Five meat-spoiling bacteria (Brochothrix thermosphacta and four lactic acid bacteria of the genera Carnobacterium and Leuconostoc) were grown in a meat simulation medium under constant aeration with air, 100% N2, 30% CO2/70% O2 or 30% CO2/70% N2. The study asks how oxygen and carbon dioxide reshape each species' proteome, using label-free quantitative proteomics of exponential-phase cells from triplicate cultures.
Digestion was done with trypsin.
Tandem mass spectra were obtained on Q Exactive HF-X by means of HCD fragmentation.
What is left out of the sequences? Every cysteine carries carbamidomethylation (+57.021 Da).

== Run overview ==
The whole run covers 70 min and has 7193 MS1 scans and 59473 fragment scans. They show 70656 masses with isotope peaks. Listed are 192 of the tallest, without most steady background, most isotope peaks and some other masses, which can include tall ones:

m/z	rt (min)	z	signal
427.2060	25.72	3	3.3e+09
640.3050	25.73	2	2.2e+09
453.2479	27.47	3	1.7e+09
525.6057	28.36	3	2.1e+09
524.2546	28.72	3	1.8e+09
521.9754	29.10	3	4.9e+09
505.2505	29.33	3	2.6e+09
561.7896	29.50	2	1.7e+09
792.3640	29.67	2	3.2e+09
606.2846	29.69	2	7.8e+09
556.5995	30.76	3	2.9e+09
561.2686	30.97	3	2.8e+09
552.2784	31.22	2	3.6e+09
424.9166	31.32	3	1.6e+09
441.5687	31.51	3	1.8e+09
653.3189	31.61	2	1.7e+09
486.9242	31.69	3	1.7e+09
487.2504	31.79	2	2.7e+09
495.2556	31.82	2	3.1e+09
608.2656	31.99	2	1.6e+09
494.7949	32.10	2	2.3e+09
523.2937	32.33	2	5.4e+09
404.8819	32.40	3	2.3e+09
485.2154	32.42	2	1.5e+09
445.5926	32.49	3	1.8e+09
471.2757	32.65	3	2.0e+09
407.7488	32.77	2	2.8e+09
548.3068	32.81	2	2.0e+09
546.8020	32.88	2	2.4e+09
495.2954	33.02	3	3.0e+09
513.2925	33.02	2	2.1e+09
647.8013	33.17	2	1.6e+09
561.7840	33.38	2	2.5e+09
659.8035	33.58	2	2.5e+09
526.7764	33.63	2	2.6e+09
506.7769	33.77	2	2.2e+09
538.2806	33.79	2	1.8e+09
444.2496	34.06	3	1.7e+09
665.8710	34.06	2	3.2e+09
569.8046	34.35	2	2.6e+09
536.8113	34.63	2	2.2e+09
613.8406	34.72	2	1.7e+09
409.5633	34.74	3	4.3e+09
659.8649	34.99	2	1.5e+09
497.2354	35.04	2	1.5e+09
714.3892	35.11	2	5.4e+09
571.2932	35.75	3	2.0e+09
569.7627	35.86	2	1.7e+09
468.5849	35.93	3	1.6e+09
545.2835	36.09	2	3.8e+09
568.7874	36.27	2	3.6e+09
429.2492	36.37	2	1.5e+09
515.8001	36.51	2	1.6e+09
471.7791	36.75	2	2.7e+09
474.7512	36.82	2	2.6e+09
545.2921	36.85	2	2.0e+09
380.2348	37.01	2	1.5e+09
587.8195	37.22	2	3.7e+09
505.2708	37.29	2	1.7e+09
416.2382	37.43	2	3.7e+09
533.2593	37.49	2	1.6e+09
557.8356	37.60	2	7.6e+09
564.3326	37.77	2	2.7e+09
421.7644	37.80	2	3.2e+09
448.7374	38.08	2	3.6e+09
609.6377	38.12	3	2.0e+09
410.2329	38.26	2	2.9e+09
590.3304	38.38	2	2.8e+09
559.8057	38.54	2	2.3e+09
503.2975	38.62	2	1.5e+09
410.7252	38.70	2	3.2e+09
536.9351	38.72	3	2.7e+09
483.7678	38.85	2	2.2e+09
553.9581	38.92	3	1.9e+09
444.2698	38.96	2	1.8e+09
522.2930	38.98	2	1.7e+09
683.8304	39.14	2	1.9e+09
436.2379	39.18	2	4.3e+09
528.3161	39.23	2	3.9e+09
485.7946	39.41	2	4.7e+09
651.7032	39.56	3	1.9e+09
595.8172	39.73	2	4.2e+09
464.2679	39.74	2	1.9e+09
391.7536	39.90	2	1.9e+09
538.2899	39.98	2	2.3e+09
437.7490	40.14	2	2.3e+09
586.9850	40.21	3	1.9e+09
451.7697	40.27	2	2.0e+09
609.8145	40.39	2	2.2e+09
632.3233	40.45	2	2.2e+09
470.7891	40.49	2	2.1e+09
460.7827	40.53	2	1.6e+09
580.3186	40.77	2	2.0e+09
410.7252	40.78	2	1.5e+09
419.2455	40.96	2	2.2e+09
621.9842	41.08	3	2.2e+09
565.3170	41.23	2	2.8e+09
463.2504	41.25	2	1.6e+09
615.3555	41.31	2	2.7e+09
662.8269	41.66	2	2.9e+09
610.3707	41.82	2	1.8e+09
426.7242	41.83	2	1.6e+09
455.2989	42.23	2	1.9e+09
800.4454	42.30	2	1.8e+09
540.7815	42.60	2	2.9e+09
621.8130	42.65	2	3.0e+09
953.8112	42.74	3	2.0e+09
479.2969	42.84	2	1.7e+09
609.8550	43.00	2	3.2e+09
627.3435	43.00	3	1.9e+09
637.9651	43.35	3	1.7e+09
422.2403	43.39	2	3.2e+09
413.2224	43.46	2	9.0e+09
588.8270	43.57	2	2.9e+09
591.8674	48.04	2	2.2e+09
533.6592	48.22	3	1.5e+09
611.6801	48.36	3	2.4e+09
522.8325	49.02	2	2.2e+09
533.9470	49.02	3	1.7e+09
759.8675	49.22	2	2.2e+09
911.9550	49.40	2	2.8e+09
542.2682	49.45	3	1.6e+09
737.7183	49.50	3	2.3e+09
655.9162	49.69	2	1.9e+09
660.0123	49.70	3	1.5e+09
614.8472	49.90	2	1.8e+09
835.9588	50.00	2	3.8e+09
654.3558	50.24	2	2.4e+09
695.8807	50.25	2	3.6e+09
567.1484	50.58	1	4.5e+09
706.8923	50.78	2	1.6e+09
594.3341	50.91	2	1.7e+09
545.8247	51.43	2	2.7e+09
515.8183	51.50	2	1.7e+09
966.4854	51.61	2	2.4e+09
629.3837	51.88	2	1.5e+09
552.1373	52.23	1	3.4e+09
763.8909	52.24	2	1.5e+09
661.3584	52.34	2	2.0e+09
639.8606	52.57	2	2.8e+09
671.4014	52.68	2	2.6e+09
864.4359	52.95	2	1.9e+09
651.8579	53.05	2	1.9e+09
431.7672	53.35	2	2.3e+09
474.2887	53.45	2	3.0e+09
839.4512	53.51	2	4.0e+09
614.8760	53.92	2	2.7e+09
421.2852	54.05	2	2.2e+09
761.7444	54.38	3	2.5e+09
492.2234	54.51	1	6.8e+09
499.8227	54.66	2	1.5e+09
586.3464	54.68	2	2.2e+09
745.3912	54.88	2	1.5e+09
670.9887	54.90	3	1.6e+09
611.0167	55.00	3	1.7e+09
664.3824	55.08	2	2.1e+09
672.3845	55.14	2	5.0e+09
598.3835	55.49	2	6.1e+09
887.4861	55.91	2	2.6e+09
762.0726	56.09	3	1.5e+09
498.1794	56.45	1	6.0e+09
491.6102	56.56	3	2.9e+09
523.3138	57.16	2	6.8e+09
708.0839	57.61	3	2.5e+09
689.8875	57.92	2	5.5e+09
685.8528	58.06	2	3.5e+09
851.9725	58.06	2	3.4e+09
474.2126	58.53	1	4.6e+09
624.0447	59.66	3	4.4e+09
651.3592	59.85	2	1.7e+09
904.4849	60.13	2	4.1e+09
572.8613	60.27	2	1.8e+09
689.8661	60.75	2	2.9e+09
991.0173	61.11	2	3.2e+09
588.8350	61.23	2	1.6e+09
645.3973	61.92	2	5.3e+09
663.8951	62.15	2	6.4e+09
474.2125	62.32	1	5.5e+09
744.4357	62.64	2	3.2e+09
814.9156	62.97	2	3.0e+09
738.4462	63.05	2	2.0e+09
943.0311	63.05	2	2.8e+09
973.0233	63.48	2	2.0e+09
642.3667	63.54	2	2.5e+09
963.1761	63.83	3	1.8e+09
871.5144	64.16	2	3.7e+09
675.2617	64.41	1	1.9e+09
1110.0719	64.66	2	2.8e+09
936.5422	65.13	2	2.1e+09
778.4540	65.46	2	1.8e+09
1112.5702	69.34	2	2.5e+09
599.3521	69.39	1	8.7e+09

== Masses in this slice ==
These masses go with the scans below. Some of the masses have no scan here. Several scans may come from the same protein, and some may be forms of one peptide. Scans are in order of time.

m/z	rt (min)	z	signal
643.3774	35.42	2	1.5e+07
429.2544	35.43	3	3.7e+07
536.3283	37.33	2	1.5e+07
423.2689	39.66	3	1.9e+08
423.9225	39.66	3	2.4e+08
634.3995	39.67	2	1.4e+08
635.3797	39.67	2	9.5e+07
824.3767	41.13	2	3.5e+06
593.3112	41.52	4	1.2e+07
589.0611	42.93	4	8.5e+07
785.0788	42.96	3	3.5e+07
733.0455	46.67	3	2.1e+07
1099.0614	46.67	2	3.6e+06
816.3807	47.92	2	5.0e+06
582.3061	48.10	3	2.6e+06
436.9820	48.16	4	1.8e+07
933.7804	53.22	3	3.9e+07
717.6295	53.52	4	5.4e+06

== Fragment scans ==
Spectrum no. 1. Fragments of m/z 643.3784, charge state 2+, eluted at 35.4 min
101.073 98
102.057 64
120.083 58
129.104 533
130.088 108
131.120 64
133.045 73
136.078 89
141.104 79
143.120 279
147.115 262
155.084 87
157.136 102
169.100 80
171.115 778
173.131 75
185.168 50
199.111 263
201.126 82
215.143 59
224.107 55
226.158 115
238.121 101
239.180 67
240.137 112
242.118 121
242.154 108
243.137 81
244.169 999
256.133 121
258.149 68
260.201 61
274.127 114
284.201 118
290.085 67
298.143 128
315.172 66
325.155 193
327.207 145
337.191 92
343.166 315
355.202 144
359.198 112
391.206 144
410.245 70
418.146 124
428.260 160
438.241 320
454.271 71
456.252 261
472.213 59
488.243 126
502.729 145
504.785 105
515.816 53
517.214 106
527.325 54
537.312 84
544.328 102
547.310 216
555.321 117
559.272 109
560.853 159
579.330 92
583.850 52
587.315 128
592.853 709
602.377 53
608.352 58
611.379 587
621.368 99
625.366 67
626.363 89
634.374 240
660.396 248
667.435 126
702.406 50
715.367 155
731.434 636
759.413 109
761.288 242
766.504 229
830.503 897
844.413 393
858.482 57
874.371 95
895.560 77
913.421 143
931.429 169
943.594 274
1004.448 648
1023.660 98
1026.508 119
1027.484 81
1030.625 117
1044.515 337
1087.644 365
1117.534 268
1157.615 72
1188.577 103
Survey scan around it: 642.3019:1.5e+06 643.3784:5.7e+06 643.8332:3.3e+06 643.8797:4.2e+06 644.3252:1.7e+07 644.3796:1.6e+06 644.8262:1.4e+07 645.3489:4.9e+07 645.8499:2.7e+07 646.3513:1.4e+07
Call: TPGSIVAIRPM[+15.9949]K
Assignment confidence: near certain, 99%
Fragment ions: y1 at 147.115; y3 at 391.206; y4 at 547.310; y5 at 660.396; y6 at 731.434; y7 at 830.503; y8 at 943.594; y9 at 1030.625; y9++ at 515.816; y10 at 1087.644; y10++ at 544.328; y11++ at 592.853; b2 at 199.111; b3 at 256.133; b4 at 343.166; b5 at 456.252; b6 at 555.321; b7 at 626.363; y1-H2O at 129.104; y1-NH3 at 130.088; y3-CH4SO at 327.207; y6-CH4SO at 667.435; y7-CH4SO at 766.504; y11-CH4SO++ at 560.853; y11-H2O++ at 583.850; b3-H2O at 238.121; b4-H2O at 325.155; b5-H2O at 438.241; b6-H2O at 537.312; b7-H2O at 608.352; a2 at 171.115; a4 at 315.172; a6 at 527.325; precursor-CH4SO++ at 611.379; precursor-H2O++ at 634.374; internal PG at 155.084; internal SI-CO at 173.131; internal SI at 201.126; internal PGS-H2O at 224.107; internal GSI-H2O at 240.137; internal PGS at 242.118; internal GSI at 258.149; internal IVA at 284.201; internal PGSI at 355.202; internal PGSIV at 454.271

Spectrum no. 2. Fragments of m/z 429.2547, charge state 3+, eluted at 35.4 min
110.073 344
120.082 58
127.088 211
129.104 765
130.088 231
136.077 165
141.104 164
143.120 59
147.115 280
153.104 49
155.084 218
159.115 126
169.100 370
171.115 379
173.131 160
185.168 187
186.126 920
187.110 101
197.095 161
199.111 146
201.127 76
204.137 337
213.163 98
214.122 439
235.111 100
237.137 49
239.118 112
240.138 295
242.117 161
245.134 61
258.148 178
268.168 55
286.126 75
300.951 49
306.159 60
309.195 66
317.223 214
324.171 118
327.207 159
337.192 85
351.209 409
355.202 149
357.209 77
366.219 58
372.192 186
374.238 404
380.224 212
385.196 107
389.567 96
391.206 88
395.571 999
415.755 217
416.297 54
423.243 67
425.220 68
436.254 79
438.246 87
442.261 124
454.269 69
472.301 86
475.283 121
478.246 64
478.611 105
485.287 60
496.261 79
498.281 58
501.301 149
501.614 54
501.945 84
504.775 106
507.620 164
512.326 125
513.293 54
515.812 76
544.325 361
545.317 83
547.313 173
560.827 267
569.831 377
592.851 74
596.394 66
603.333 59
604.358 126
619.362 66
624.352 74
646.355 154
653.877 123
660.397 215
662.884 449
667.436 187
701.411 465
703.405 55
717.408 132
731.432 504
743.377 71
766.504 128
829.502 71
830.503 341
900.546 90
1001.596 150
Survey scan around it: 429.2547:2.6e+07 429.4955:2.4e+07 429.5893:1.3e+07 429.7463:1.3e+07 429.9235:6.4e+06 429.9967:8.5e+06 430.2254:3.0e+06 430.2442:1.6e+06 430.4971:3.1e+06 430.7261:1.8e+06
The same neutral mass as scan 1, in a different charge state and at about the same time. Shared peaks include that scan's y3, y4, y5, y6, y7, y9++, y10++ and y11++.
Call: TPGSIVAIRPM[+15.9949]K
Assignment confidence: near certain, 99%
Fragment ions: y1 at 147.115; y3 at 391.206; y4 at 547.313; y5 at 660.397; y6 at 731.432; y6++ at 366.219; y7 at 830.503; y7++ at 415.755; y8++ at 472.301; y9++ at 515.812; y10++ at 544.325; y11++ at 592.851; y11+++ at 395.571; b2 at 199.111; y1-H2O at 129.104; y1-NH3 at 130.088; y3-CH4SO at 327.207; y5-CH4SO at 596.394; y6-CH4SO at 667.436; y7-CH4SO at 766.504; y10-CH4SO++ at 512.326; b5-H2O at 438.246; a2 at 171.115

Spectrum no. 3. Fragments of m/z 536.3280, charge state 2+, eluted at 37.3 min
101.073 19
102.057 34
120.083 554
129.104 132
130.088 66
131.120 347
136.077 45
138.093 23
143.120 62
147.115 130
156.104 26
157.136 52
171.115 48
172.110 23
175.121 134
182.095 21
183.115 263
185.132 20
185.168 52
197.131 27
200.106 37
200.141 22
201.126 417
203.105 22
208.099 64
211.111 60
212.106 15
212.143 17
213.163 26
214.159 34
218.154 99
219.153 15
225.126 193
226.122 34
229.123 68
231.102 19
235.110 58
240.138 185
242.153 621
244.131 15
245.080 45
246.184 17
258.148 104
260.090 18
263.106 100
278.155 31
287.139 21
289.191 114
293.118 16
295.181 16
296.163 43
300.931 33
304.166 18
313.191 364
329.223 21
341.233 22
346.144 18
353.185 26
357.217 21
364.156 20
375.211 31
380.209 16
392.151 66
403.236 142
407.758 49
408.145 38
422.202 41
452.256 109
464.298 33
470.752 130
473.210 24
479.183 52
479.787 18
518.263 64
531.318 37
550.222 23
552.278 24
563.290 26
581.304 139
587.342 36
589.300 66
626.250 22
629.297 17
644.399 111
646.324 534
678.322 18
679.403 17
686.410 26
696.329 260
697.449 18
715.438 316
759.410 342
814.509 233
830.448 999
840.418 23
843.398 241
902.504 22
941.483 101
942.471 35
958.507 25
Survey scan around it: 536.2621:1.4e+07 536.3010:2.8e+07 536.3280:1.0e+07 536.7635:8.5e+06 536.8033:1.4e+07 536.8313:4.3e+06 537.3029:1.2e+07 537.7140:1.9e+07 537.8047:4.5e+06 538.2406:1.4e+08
Call: GSIVAIRPMK
Assignment confidence: very likely, 90%
Fragment ions: y1 at 147.115; y2 at 278.155; y3 at 375.211; y4 at 531.318; y5 at 644.399; y6 at 715.438; y7 at 814.509; y7++ at 407.758; y8++ at 464.298; b3 at 258.148; b4 at 357.217; b7 at 697.449; y1-H2O at 129.104; y1-NH3 at 130.088; b3-H2O at 240.138; a4 at 329.223

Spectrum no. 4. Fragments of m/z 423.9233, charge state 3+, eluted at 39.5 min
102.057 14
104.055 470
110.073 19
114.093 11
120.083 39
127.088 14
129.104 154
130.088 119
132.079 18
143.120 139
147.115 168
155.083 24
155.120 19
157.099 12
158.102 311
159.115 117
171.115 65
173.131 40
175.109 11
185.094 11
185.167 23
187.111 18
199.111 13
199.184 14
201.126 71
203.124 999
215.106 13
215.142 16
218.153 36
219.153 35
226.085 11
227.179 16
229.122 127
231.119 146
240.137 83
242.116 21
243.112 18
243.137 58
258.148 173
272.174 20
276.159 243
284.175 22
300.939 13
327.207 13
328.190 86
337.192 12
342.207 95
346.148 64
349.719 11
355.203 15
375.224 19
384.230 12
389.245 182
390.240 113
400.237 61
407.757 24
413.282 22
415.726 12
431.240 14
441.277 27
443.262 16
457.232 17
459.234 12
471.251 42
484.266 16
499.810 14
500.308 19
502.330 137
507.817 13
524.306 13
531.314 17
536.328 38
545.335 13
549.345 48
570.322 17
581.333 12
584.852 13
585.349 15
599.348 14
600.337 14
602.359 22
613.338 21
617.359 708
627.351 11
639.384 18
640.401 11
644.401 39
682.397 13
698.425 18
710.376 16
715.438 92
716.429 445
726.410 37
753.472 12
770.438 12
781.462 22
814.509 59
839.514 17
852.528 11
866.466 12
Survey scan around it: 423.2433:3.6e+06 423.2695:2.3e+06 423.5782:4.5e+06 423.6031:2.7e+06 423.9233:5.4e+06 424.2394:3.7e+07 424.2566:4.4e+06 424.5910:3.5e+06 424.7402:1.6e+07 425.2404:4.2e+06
Against scan 1, the neutral mass is about 15.99 Da lighter. The peaks in common include that scan's b2 and y1. Moved by the same mass, divided by the ion's charge: scan 1's y4 to 531.314, y5 to 644.401, y6 to 715.438, y7 to 814.509, y9++ to 507.817.
Call: TPGSIVAIRPMK
Assignment confidence: near certain, 99%
Fragment ions: y1 at 147.115; y4 at 531.314; y5 at 644.401; y6 at 715.438; y7 at 814.509; y7++ at 407.757; y9++ at 507.817; y10++ at 536.328; y11++ at 584.852; y11+++ at 390.240; b2 at 199.111; y1-H2O at 129.104; y1-NH3 at 130.088; a2 at 171.115; imm M at 104.055; y11++ 13C at 585.349
Another precursor seems to contribute: MVDIIEK (2+), giving b2 at 231.119; y2 at 276.159; b3 at 346.148; y3 at 389.245; b4 at 459.234; y4 at 502.330; y5 at 617.359; y6 at 716.429

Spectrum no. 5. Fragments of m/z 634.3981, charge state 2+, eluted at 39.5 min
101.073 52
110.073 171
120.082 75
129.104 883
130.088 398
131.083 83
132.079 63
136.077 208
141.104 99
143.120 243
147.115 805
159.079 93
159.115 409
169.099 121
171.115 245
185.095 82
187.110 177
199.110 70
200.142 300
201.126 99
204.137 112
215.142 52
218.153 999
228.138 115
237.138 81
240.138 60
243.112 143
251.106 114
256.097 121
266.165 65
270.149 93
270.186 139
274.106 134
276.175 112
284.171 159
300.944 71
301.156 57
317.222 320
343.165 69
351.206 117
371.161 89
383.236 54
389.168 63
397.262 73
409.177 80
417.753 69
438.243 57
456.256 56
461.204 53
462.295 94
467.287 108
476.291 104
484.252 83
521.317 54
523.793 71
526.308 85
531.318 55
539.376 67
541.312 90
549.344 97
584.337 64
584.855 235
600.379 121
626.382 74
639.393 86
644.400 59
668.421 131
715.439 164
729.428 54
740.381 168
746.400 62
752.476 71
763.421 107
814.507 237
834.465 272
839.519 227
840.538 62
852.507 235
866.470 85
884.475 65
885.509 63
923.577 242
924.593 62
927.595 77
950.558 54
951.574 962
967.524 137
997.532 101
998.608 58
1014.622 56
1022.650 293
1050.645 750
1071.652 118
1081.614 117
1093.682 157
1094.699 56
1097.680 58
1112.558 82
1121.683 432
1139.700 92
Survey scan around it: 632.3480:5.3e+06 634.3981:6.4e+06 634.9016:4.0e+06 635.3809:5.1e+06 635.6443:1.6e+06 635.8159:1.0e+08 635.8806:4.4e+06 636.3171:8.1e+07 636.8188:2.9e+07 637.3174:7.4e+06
Call: GIVLREPSVVAK
Assignment confidence: near certain, 99%
Fragment ions: y1 at 147.115; y2 at 218.153; y3 at 317.222; y6 at 600.379; y7 at 729.428; y9 at 998.608; y10 at 1097.680; y10++ at 549.344; b2 at 171.115; b3 at 270.186; b5 at 539.376; b6 at 668.421; b7++ at 383.236; b8 at 852.507; b9 at 951.574; b9++ at 476.291; b10 at 1050.645; b11 at 1121.683; y1-H2O at 129.104; y1-NH3 at 130.088; y2-H2O at 200.142; y2-NH3 at 201.126; b8-H2O++ at 417.753; b9-H2O++ at 467.287; a2 at 143.120; a9 at 923.577; a10 at 1022.650; a11 at 1093.682; internal SV-CO at 159.115; internal SV-H2O at 169.099; internal PS at 185.095; internal SV at 187.110

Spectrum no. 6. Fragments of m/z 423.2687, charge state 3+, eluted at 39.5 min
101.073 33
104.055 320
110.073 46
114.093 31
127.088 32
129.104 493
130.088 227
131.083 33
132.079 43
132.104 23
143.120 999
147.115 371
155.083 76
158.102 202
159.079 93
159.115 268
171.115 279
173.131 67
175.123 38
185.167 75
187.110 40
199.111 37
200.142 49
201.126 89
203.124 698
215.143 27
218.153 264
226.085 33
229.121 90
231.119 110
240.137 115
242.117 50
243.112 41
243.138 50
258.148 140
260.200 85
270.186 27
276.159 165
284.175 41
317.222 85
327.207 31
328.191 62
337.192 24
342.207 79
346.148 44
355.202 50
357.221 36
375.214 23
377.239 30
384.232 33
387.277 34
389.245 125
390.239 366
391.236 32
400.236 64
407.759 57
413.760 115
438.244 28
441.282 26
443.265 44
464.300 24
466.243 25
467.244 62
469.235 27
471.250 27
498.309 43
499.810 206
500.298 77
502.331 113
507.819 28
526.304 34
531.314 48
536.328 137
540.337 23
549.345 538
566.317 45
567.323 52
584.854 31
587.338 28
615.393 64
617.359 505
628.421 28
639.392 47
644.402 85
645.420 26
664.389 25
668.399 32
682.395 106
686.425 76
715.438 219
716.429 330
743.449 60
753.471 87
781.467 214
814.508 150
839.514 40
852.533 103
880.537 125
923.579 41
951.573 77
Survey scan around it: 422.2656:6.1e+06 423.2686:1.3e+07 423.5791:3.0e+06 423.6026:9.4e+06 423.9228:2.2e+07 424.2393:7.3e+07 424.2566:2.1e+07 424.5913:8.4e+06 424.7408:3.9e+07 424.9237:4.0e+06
The same neutral mass as scan 5, at another charge and at about the same time. Shared peaks include that scan's b2, b3, b9, y1, y2, y3 and y10++.
Call: GIVLREPSVVAK
Assignment confidence: near certain, 99%
Fragment ions: y1 at 147.115; y2 at 218.153; y3 at 317.222; y3++ at 159.115; y8++ at 443.265; y9++ at 499.810; y10++ at 549.345; b2 at 171.115; b3 at 270.186; b9 at 951.573; y1-H2O at 129.104; y1-NH3 at 130.088; y2-H2O at 200.142; y2-NH3 at 201.126; y10-H2O++ at 540.337; a2 at 143.120; a9 at 923.579; internal VLRE at 498.309
Another precursor seems to contribute: MVDIIEK (2+), giving b2 at 231.119; y2 at 276.159; b3 at 346.148; y3 at 389.245; y4 at 502.331; y5 at 617.359; y6 at 716.429

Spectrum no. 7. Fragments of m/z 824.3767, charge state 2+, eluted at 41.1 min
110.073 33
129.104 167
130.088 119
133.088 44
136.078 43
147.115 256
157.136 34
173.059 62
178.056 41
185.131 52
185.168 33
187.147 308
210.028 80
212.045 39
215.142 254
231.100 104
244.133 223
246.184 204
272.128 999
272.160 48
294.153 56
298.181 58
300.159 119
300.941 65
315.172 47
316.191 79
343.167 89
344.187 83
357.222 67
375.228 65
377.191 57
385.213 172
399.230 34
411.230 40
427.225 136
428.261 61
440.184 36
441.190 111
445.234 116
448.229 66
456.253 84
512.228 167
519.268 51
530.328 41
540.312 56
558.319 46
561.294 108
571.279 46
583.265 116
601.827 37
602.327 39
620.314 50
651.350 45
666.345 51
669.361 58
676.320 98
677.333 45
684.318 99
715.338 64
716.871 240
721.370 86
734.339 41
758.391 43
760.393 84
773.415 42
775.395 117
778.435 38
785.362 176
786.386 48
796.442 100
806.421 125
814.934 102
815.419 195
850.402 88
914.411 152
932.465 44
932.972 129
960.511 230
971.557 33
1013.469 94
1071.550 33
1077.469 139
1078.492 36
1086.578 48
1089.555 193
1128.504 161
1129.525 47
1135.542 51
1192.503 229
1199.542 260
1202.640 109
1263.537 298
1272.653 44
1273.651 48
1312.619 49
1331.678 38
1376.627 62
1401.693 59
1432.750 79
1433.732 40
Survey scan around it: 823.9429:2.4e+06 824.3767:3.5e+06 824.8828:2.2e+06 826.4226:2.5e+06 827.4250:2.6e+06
Call: DGVIADYETTAAM[+15.9949]M[+15.9949]K
Assignment confidence: near certain, 99%
Fragment ions: y1 at 147.115; y2 at 294.153; y3 at 441.190; y4 at 512.228; y5 at 583.265; y6 at 684.318; y7 at 785.362; y8 at 914.411; y9 at 1077.469; y10 at 1192.503; y11 at 1263.537; y12 at 1376.627; b2 at 173.059; b3 at 272.128; b4 at 385.213; b5 at 456.253; b6 at 571.279; b7 at 734.339; y1-H2O at 129.104; y1-NH3 at 130.088; y3-CH4SO at 377.191; y4-CH4SO at 448.229; y5-CH4SO at 519.268; y6-CH4SO at 620.314; y7-CH4SO at 721.370; y9-CH4SO at 1013.469; y10-CH4SO at 1128.504; y11-CH4SO at 1199.542; y12-CH4SO at 1312.619; a3 at 244.133; internal IAD at 300.159; internal VIAD at 399.230; imm Y at 136.078

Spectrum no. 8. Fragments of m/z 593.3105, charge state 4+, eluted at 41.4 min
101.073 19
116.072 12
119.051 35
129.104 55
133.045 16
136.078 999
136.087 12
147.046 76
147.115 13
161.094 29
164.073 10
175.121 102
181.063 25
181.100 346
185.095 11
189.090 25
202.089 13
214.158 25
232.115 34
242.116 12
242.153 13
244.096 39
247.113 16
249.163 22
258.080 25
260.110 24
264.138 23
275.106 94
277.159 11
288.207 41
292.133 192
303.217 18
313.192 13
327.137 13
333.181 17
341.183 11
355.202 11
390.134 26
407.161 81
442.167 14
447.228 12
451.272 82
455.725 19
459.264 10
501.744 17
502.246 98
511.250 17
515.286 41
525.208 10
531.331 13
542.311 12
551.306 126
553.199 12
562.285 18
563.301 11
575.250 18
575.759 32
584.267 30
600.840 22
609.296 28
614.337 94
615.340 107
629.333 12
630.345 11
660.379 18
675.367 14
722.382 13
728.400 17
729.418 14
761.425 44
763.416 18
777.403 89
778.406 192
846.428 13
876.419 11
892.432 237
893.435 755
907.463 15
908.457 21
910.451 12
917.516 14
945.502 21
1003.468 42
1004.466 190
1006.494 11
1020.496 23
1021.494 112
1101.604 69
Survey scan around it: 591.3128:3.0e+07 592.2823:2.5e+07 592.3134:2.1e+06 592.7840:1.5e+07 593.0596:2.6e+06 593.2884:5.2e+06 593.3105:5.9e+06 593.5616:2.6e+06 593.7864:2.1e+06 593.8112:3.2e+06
Call: TSSKPYVM[+15.9949]VCVPSGVTEVEKR isolated at M+1
Assignment confidence: near certain, 99%
Fragment ions: y1 at 175.121; y2 at 303.217; y4 at 531.331; y5 at 660.379; y6 at 761.425; y8 at 917.516; y8++ at 459.264; y10 at 1101.604; y10++ at 551.306; y11++ at 600.840; b2 at 189.090; b8 at 910.451; b8++ at 455.725; b8-H2O at 892.432; b16-H2O++ at 846.428; a2 at 161.094; internal PSG at 242.116; internal SKP at 313.192; imm C(cam) at 133.045; imm Y at 136.078; b8-H2O 13C at 893.435

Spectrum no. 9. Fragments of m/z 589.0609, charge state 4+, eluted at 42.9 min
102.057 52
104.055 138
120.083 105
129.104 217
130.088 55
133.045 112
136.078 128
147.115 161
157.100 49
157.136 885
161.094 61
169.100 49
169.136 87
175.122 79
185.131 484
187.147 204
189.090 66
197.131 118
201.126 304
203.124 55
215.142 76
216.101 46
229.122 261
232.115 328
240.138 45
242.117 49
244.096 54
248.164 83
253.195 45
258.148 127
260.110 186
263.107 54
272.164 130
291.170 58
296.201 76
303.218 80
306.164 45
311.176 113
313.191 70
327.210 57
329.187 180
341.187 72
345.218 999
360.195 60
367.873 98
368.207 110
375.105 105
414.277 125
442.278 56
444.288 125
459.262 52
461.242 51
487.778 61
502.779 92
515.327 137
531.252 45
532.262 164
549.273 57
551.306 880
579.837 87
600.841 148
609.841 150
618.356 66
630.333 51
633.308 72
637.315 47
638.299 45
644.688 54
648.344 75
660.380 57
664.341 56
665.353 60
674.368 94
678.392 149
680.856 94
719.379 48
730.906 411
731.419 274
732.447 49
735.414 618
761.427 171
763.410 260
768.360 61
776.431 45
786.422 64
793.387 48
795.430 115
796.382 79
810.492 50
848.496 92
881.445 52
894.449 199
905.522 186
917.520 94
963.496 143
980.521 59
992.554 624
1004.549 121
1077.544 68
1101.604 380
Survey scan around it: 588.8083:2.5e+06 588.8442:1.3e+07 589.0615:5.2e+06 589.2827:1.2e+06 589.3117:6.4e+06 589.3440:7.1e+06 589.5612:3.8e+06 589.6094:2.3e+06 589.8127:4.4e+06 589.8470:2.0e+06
Call: TSSKPYVMVCVPSGVTEVEKR
Assignment confidence: near certain, 99%
Fragment ions: y1 at 175.122; y2 at 303.218; y5 at 660.380; y6 at 761.427; y8 at 917.520; y8++ at 459.262; y9 at 1004.549; y9++ at 502.779; y10 at 1101.604; y10++ at 551.306; y10+++ at 367.873; y11++ at 600.841; y12++ at 680.856; b2 at 189.090; b6 at 664.341; b7 at 763.410; b8 at 894.449; a2 at 161.094; internal GVT-H2O at 240.138; internal PSG at 242.117; internal GVT at 258.148; internal SKP at 313.191; internal VPSG at 341.187; internal PYV at 360.195; imm E at 102.057; imm M at 104.055; imm C(cam) at 133.045; imm Y at 136.078; y10+++ 13C at 368.207
Another precursor seems to contribute: ALSGLGYAVPTK (2+), giving y1 at 147.115; b2 at 185.131; y2 at 248.164; b3 at 272.164; b4 at 329.187; y3 at 345.218; y4 at 444.288; y5 at 515.327; y6 at 678.392; y7 at 735.414; y8 at 848.496; y9 at 905.522; y10 at 992.554

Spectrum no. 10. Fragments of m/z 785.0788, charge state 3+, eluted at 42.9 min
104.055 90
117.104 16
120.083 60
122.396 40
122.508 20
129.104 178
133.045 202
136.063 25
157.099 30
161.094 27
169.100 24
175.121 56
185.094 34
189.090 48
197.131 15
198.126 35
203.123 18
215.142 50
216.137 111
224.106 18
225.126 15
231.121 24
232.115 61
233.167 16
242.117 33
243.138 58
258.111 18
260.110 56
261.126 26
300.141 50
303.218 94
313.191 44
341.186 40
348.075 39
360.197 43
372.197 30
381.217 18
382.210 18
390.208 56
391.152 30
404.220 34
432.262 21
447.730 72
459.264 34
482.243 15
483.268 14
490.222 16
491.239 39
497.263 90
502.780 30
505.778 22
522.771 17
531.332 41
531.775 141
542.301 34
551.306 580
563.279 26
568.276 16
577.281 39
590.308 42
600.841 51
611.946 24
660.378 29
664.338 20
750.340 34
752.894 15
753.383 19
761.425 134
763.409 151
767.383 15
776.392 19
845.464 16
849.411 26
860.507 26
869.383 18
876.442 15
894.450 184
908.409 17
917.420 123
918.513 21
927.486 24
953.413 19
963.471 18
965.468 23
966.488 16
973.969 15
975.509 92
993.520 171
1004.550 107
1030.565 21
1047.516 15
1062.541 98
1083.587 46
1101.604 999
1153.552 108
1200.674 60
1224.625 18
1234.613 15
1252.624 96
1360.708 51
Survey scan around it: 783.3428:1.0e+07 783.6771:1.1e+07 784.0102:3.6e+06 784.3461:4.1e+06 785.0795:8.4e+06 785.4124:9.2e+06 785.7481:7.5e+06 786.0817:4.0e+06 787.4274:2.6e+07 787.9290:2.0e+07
The same neutral mass as scan 9, in a different charge state and at about the same time. Recurring here: scan 9's y5, y6, y8++, y9, y9++, y10, y10++ and y11++.
Call: TSSKPYVMVCVPSGVTEVEKR
Assignment confidence: near certain, 99%
Fragment ions: y1 at 175.121; y2 at 303.218; y3 at 432.262; y4 at 531.332; y5 at 660.378; y6 at 761.425; y6++ at 381.217; y8++ at 459.264; y9 at 1004.550; y9++ at 502.780; y10 at 1101.604; y10++ at 551.306; y11 at 1200.674; y11++ at 600.841; y12 at 1360.708; y17++ at 975.509; b2 at 189.090; b4 at 404.220; b6 at 664.338; b7 at 763.409; b7++ at 382.210; b8 at 894.450; b8++ at 447.730; b9 at 993.520; b9++ at 497.263; b10 at 1153.552; b10++ at 577.281; b11 at 1252.624; y10-H2O at 1083.587; y10-H2O++ at 542.301; b3-H2O at 258.111; b8-H2O at 876.442; b10-H2O++ at 568.276; b11-H2O at 1234.613; a2 at 161.094; a11 at 1224.625; internal GV-CO at 129.104; internal GV at 157.099; internal PS at 185.094; internal VP at 197.131; internal SK-H2O at 198.126; internal VM-CO at 203.123; internal SK at 216.137; internal PSG-H2O at 224.106; internal VM at 231.121; internal VC-CO at 232.115; internal PSG at 242.117; internal VC at 260.110; internal PY at 261.126; internal SKP at 313.191; internal VPSG at 341.186; internal PYV at 360.197; internal MVC at 391.152; internal VMVC at 490.222; internal PYVM at 491.239; internal PYVMV at 590.308; internal PYVMVC at 750.340; imm M at 104.055; imm C(cam) at 133.045

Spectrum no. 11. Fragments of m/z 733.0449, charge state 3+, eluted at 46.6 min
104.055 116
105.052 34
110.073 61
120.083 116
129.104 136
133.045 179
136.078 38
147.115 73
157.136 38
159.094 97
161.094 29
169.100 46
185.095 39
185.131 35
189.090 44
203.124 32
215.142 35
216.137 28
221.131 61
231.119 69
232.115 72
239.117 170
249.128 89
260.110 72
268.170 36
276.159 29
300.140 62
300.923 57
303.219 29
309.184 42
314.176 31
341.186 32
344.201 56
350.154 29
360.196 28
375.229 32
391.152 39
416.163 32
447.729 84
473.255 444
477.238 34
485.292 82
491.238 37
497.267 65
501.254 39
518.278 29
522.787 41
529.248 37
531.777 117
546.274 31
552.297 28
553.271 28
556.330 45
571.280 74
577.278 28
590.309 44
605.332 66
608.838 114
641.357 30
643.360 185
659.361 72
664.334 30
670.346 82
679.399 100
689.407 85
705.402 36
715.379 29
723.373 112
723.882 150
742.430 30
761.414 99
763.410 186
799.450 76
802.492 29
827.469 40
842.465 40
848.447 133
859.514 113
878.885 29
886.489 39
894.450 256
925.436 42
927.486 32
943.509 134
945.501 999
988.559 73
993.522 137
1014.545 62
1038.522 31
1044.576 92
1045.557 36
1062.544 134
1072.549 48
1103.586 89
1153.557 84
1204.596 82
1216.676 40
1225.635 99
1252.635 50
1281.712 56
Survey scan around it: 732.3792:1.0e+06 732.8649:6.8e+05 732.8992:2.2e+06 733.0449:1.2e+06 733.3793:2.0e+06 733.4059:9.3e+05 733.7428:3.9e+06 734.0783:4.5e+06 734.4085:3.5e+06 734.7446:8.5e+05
Against scan 9, the neutral mass is about 156.10 Da lighter. Recurring here: that scan's b2, b6, b7 and b8. Moved by the same mass, divided by the ion's charge: scan 9's y2 to 147.115 (y1 here), y8 to 761.414 (y7 here), y9 to 848.447 (y8 here), y10 to 945.501 (y9 here), y10++ to 473.255 (y9++ here).
Call: TSSKPYVMVCVPSGVTEVEK
Assignment confidence: near certain, 99%
Fragment ions: y1 at 147.115; y2 at 276.159; y3 at 375.229; y7 at 761.414; y8 at 848.447; y9 at 945.501; y9++ at 473.255; y10 at 1044.576; y10++ at 522.787; y11 at 1204.596; y18+++ at 670.346; b2 at 189.090; b6 at 664.334; b7 at 763.410; b8 at 894.450; b8++ at 447.729; b9 at 993.522; b9++ at 497.267; b10 at 1153.557; b10++ at 577.278; y1-H2O at 129.104; y9-H2O at 927.486; a2 at 161.094; internal VPSG at 341.186; internal PYV at 360.196; internal MVC at 391.152; internal PYVM at 491.238; internal PSGVTE at 571.280; internal PYVMV at 590.309; imm M at 104.055; imm C(cam) at 133.045; imm Y at 136.078
Another precursor seems to contribute: FGGGNILMKPAVAGSGVSAGGPVR (3+), giving y5 at 485.292; b6 at 546.274; y6 at 556.330; y7 at 643.360; b7 at 659.361; y8 at 742.430; y9 at 799.450; y10 at 886.489; y11 at 943.509; y12 at 1014.545; y15 at 1281.712

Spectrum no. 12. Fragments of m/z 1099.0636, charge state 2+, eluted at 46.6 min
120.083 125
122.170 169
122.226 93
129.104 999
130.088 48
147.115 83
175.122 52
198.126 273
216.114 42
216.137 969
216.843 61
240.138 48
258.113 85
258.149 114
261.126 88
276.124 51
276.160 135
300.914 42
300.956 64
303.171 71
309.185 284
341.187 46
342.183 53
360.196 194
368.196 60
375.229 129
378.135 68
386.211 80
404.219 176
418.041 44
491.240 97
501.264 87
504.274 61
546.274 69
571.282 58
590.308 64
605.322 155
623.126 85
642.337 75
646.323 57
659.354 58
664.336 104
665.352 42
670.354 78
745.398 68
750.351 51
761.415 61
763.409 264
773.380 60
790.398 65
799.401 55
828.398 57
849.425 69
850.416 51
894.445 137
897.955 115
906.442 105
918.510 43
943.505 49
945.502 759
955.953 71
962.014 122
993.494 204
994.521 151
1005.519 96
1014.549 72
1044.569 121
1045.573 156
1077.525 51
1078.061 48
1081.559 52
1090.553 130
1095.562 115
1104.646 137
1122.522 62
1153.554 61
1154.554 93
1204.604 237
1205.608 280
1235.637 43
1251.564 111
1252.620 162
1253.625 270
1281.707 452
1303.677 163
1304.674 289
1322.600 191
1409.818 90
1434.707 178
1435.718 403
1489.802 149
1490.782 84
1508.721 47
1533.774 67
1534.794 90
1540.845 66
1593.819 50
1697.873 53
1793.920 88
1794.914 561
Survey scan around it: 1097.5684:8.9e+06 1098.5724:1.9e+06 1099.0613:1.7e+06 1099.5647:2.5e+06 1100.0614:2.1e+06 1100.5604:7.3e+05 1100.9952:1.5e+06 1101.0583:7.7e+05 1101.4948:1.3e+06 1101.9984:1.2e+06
The same neutral mass as scan 11, at another charge and at about the same time. Shared peaks include that scan's b10, y1, y2, y3, y7, y9, y10 and y11.
Call: TSSKPYVMVCVPSGVTEVEK
Assignment confidence: near certain, 99%
Fragment ions: y1 at 147.115; y2 at 276.160; y3 at 375.229; y4 at 504.274; y5 at 605.322; y7 at 761.415; y9 at 945.502; y10 at 1044.569; y11 at 1204.604; y12 at 1303.677; y13 at 1434.707; y14 at 1533.774; y16 at 1793.920; b3 at 276.124; b4 at 404.219; b6 at 664.336; b7 at 763.409; b8 at 894.445; b10 at 1153.554; b11 at 1252.620; y1-H2O at 129.104; y1-NH3 at 130.088; y2-H2O at 258.149; b3-H2O at 258.113; b4-H2O at 386.211; b6-H2O at 646.323; b7-H2O at 745.398; precursor-NH3++ at 1090.553; internal SSK at 303.171; internal VPSG at 341.187; internal PYV at 360.196; internal PYVM at 491.240; internal PSGVTE at 571.282; internal PYVMV at 590.308; y10 13C at 1045.573; y11 13C at 1205.608

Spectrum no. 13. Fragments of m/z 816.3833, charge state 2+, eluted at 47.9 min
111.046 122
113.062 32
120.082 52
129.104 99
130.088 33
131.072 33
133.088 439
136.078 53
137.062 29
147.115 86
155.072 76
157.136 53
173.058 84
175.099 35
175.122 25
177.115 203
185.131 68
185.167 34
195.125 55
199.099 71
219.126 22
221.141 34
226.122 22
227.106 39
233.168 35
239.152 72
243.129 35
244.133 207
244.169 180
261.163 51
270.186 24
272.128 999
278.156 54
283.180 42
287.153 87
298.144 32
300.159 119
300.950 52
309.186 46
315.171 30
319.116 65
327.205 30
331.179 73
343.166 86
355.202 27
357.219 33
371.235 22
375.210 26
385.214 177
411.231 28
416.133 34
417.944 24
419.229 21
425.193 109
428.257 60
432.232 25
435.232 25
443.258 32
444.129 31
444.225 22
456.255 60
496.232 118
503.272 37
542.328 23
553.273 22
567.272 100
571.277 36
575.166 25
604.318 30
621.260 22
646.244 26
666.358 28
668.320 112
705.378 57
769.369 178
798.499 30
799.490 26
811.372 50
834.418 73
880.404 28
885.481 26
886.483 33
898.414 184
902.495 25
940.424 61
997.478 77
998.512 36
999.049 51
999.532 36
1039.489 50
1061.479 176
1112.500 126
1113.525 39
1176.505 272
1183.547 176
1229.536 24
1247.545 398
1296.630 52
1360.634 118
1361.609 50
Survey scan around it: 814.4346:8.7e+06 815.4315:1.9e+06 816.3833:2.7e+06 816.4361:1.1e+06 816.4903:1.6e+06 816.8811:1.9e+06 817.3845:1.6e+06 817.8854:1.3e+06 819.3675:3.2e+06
Compared with scan 7, the neutral mass is about 15.99 Da lighter. Recurring here: that scan's b2, b3, b4, b5, b6 and y1. Moved by the same mass: that scan's y3 to 425.193, y4 to 496.232, y5 to 567.272, y6 to 668.320, y7 to 769.369.
Call: DGVIADYETTAAM[+15.9949]MK
Assignment confidence: very likely, 95%
Could also be: DGVIADYETTAAMM[+15.9949]K [long shot, 5%]
Fragment ions (first sequence): y1 at 147.115; y2 at 278.156; y3 at 425.193; y4 at 496.232; y5 at 567.272; y6 at 668.320; y7 at 769.369; y8 at 898.414; y9 at 1061.479; y10 at 1176.505; y11 at 1247.545; y12 at 1360.634; b2 at 173.058; b3 at 272.128; b4 at 385.214; b5 at 456.255; b6 at 571.277; y1-H2O at 129.104; y1-NH3 at 130.088; y4-CH4SO at 432.232; y5-CH4SO at 503.272; y6-CH4SO at 604.318; y8-CH4SO at 834.418; y8-H2O at 880.404; y9-CH4SO at 997.478; y11-CH4SO at 1183.547; y11-H2O at 1229.536; y12-CH4SO at 1296.630; b6-H2O at 553.273; a3 at 244.133; a4 at 357.219; a5 at 428.257; internal IA-CO at 157.136; internal IA at 185.131; internal GVI at 270.186; internal IAD at 300.159; imm Y at 136.078

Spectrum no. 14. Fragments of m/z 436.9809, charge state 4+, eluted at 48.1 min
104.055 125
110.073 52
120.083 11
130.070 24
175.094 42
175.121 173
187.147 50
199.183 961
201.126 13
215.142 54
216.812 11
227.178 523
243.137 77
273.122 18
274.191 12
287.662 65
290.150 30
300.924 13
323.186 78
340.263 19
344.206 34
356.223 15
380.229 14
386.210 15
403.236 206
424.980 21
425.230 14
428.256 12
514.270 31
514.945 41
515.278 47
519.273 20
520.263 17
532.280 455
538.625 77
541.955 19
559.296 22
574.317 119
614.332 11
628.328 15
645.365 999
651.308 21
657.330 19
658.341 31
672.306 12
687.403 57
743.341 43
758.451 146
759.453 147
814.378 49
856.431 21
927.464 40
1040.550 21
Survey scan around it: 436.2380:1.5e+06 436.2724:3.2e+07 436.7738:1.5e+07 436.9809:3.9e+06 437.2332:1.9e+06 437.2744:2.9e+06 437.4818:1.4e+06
Call: MAGDRLDDAIIHYVR
Assignment confidence: very likely, 90%
Fragment ions: y1 at 175.121; y2 at 274.191; y4 at 574.317; y4++ at 287.662; y5 at 687.403; y5++ at 344.206; y13+++ at 514.945; y14+++ at 538.625; a2 at 175.094; imm M at 104.055; imm H at 110.073; y13+++ 13C at 515.278
Another precursor seems to contribute: LLIEIDR (2+), giving b2 at 227.178; y2 at 290.150; b3 at 340.263; y3 at 403.236; y4 at 532.280; y5 at 645.365; y6 at 758.451

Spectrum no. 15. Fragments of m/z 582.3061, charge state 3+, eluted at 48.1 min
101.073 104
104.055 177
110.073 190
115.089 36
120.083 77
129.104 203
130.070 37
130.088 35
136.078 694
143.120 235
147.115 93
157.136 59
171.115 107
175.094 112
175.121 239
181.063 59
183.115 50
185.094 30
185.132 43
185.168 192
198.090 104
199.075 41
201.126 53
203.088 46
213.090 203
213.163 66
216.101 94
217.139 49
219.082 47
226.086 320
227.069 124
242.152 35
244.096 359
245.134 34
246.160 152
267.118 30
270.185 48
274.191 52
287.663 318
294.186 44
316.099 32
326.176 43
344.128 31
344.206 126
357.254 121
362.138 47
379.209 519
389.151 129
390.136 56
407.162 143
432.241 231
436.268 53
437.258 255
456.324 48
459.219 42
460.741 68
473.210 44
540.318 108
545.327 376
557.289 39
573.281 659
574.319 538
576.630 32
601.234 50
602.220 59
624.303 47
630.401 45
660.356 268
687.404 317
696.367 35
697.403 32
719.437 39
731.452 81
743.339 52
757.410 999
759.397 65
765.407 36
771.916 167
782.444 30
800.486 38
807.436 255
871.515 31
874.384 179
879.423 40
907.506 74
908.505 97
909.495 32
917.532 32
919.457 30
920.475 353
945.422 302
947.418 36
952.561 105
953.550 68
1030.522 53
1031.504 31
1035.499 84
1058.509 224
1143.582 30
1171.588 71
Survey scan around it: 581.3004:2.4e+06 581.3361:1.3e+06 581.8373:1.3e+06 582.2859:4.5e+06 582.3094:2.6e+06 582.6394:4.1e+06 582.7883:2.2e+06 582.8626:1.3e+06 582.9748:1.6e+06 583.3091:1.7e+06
The same neutral mass as scan 14, in a different charge state and at about the same time. Recurring here: scan 14's y1, y2, y4, y4++, y5 and y5++.
Call: MAGDRLDDAIIHYVR
Assignment confidence: near certain, 99%
Fragment ions: y1 at 175.121; y2 at 274.191; y3 at 437.258; y4 at 574.319; y4++ at 287.663; y5 at 687.404; y5++ at 344.206; y6 at 800.486; y7++ at 436.268; y13++ at 771.916; y14++ at 807.436; b2 at 203.088; b8 at 874.384; b9 at 945.422; b9++ at 473.210; b10 at 1058.509; b11 at 1171.588; y4-NH3 at 557.289; a2 at 175.094; precursor-NH3+++ at 576.630; imm M at 104.055; imm H at 110.073; imm Y at 136.078
Another precursor seems to contribute: QDYPDLWAR (2+), giving b2 at 244.096; y2 at 246.160; b3 at 407.162; y3 at 432.241; y4 at 545.327; y5 at 660.356; y6 at 757.410; y7 at 920.475; y8 at 1035.499

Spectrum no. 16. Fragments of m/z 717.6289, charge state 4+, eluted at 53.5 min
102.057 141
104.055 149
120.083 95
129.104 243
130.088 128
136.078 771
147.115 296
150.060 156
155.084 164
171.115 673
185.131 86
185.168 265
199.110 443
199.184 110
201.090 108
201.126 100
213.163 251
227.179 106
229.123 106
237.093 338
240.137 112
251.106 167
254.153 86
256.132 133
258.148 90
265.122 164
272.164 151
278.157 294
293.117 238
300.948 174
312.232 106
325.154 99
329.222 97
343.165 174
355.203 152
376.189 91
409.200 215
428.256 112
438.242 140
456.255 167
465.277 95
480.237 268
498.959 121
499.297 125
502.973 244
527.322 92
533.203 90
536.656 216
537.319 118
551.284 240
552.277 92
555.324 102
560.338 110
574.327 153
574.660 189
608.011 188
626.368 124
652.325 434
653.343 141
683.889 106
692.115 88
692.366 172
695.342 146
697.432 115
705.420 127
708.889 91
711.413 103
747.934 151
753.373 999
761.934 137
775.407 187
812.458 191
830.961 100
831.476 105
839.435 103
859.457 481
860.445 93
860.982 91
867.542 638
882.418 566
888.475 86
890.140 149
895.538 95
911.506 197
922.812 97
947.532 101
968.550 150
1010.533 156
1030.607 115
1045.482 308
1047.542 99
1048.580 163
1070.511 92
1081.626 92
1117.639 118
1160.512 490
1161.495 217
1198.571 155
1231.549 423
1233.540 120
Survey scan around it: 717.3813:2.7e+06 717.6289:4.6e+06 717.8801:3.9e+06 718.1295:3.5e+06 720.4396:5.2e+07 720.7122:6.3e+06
Call: TPGSIVAIRPMKDGVIADYETTAAMMK isolated at M+1
Assignment confidence: near certain, 99%
Fragment ions: y1 at 147.115; y2 at 278.157; y3 at 409.200; y4 at 480.237; y6 at 652.325; y7 at 753.373; y8 at 882.418; y9 at 1045.482; y10 at 1160.512; y11 at 1231.549; y25+++ at 890.140; y26++++ at 692.115; b2 at 199.110; b3 at 256.132; b4 at 343.165; b5 at 456.255; b6 at 555.324; b12++ at 626.368; b13++ at 683.889; b15++ at 761.934; b18++ at 911.506; b18+++ at 608.011; y1-H2O at 129.104; y1-NH3 at 130.088; b4-H2O at 325.154; b5-H2O at 438.242; a2 at 171.115; a5 at 428.256; a6 at 527.322; internal PG at 155.084; internal AI at 185.131; internal IV-CO at 185.168; internal SI at 201.126; internal IV at 213.163; internal GSI-H2O at 240.137; internal GSI at 258.148; internal YE-CO at 265.122; internal YE at 293.117; internal PGSI at 355.203; imm E at 102.057; imm M at 104.055; imm Y at 136.078; y26++++ 13C at 692.366

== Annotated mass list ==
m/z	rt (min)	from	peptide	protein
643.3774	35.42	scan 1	TPGSIVAIRPM[+15.9949]K	mreB
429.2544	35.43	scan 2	TPGSIVAIRPM[+15.9949]K	mreB
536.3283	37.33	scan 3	GSIVAIRPMK	mreB
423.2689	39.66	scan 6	GIVLREPSVVAK	mreB
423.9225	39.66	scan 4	TPGSIVAIRPMK	mreB
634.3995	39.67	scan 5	GIVLREPSVVAK	mreB
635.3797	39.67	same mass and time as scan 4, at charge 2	TPGSIVAIRPMK	mreB
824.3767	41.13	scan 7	DGVIADYETTAAM[+15.9949]M[+15.9949]K	mreB
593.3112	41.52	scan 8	TSSKPYVM[+15.9949]VCVPSGVTEVEKR isolated at M+1	mreB
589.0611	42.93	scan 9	TSSKPYVMVCVPSGVTEVEKR	mreB
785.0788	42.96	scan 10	TSSKPYVMVCVPSGVTEVEKR	mreB
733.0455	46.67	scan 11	TSSKPYVMVCVPSGVTEVEK	mreB
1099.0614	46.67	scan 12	TSSKPYVMVCVPSGVTEVEK	mreB
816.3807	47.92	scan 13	DGVIADYETTAAM[+15.9949]MK (site uncertain)	mreB
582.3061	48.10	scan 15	MAGDRLDDAIIHYVR	mreB
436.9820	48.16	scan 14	MAGDRLDDAIIHYVR	mreB
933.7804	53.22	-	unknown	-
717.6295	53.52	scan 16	TPGSIVAIRPMKDGVIADYETTAAMMK isolated at M+1	mreB

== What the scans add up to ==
- Scans 1, 2, 3, 4, 5, 6, 7, 8, 9, 10, 11, 12, 13, 14, 15 and 16: 8 peptides of Cell shape-determining protein MreB (mreB, A0A2R8A132). These scans cover residues 26-37, 58-84, 94-114 and 179-193 of its 337 residues.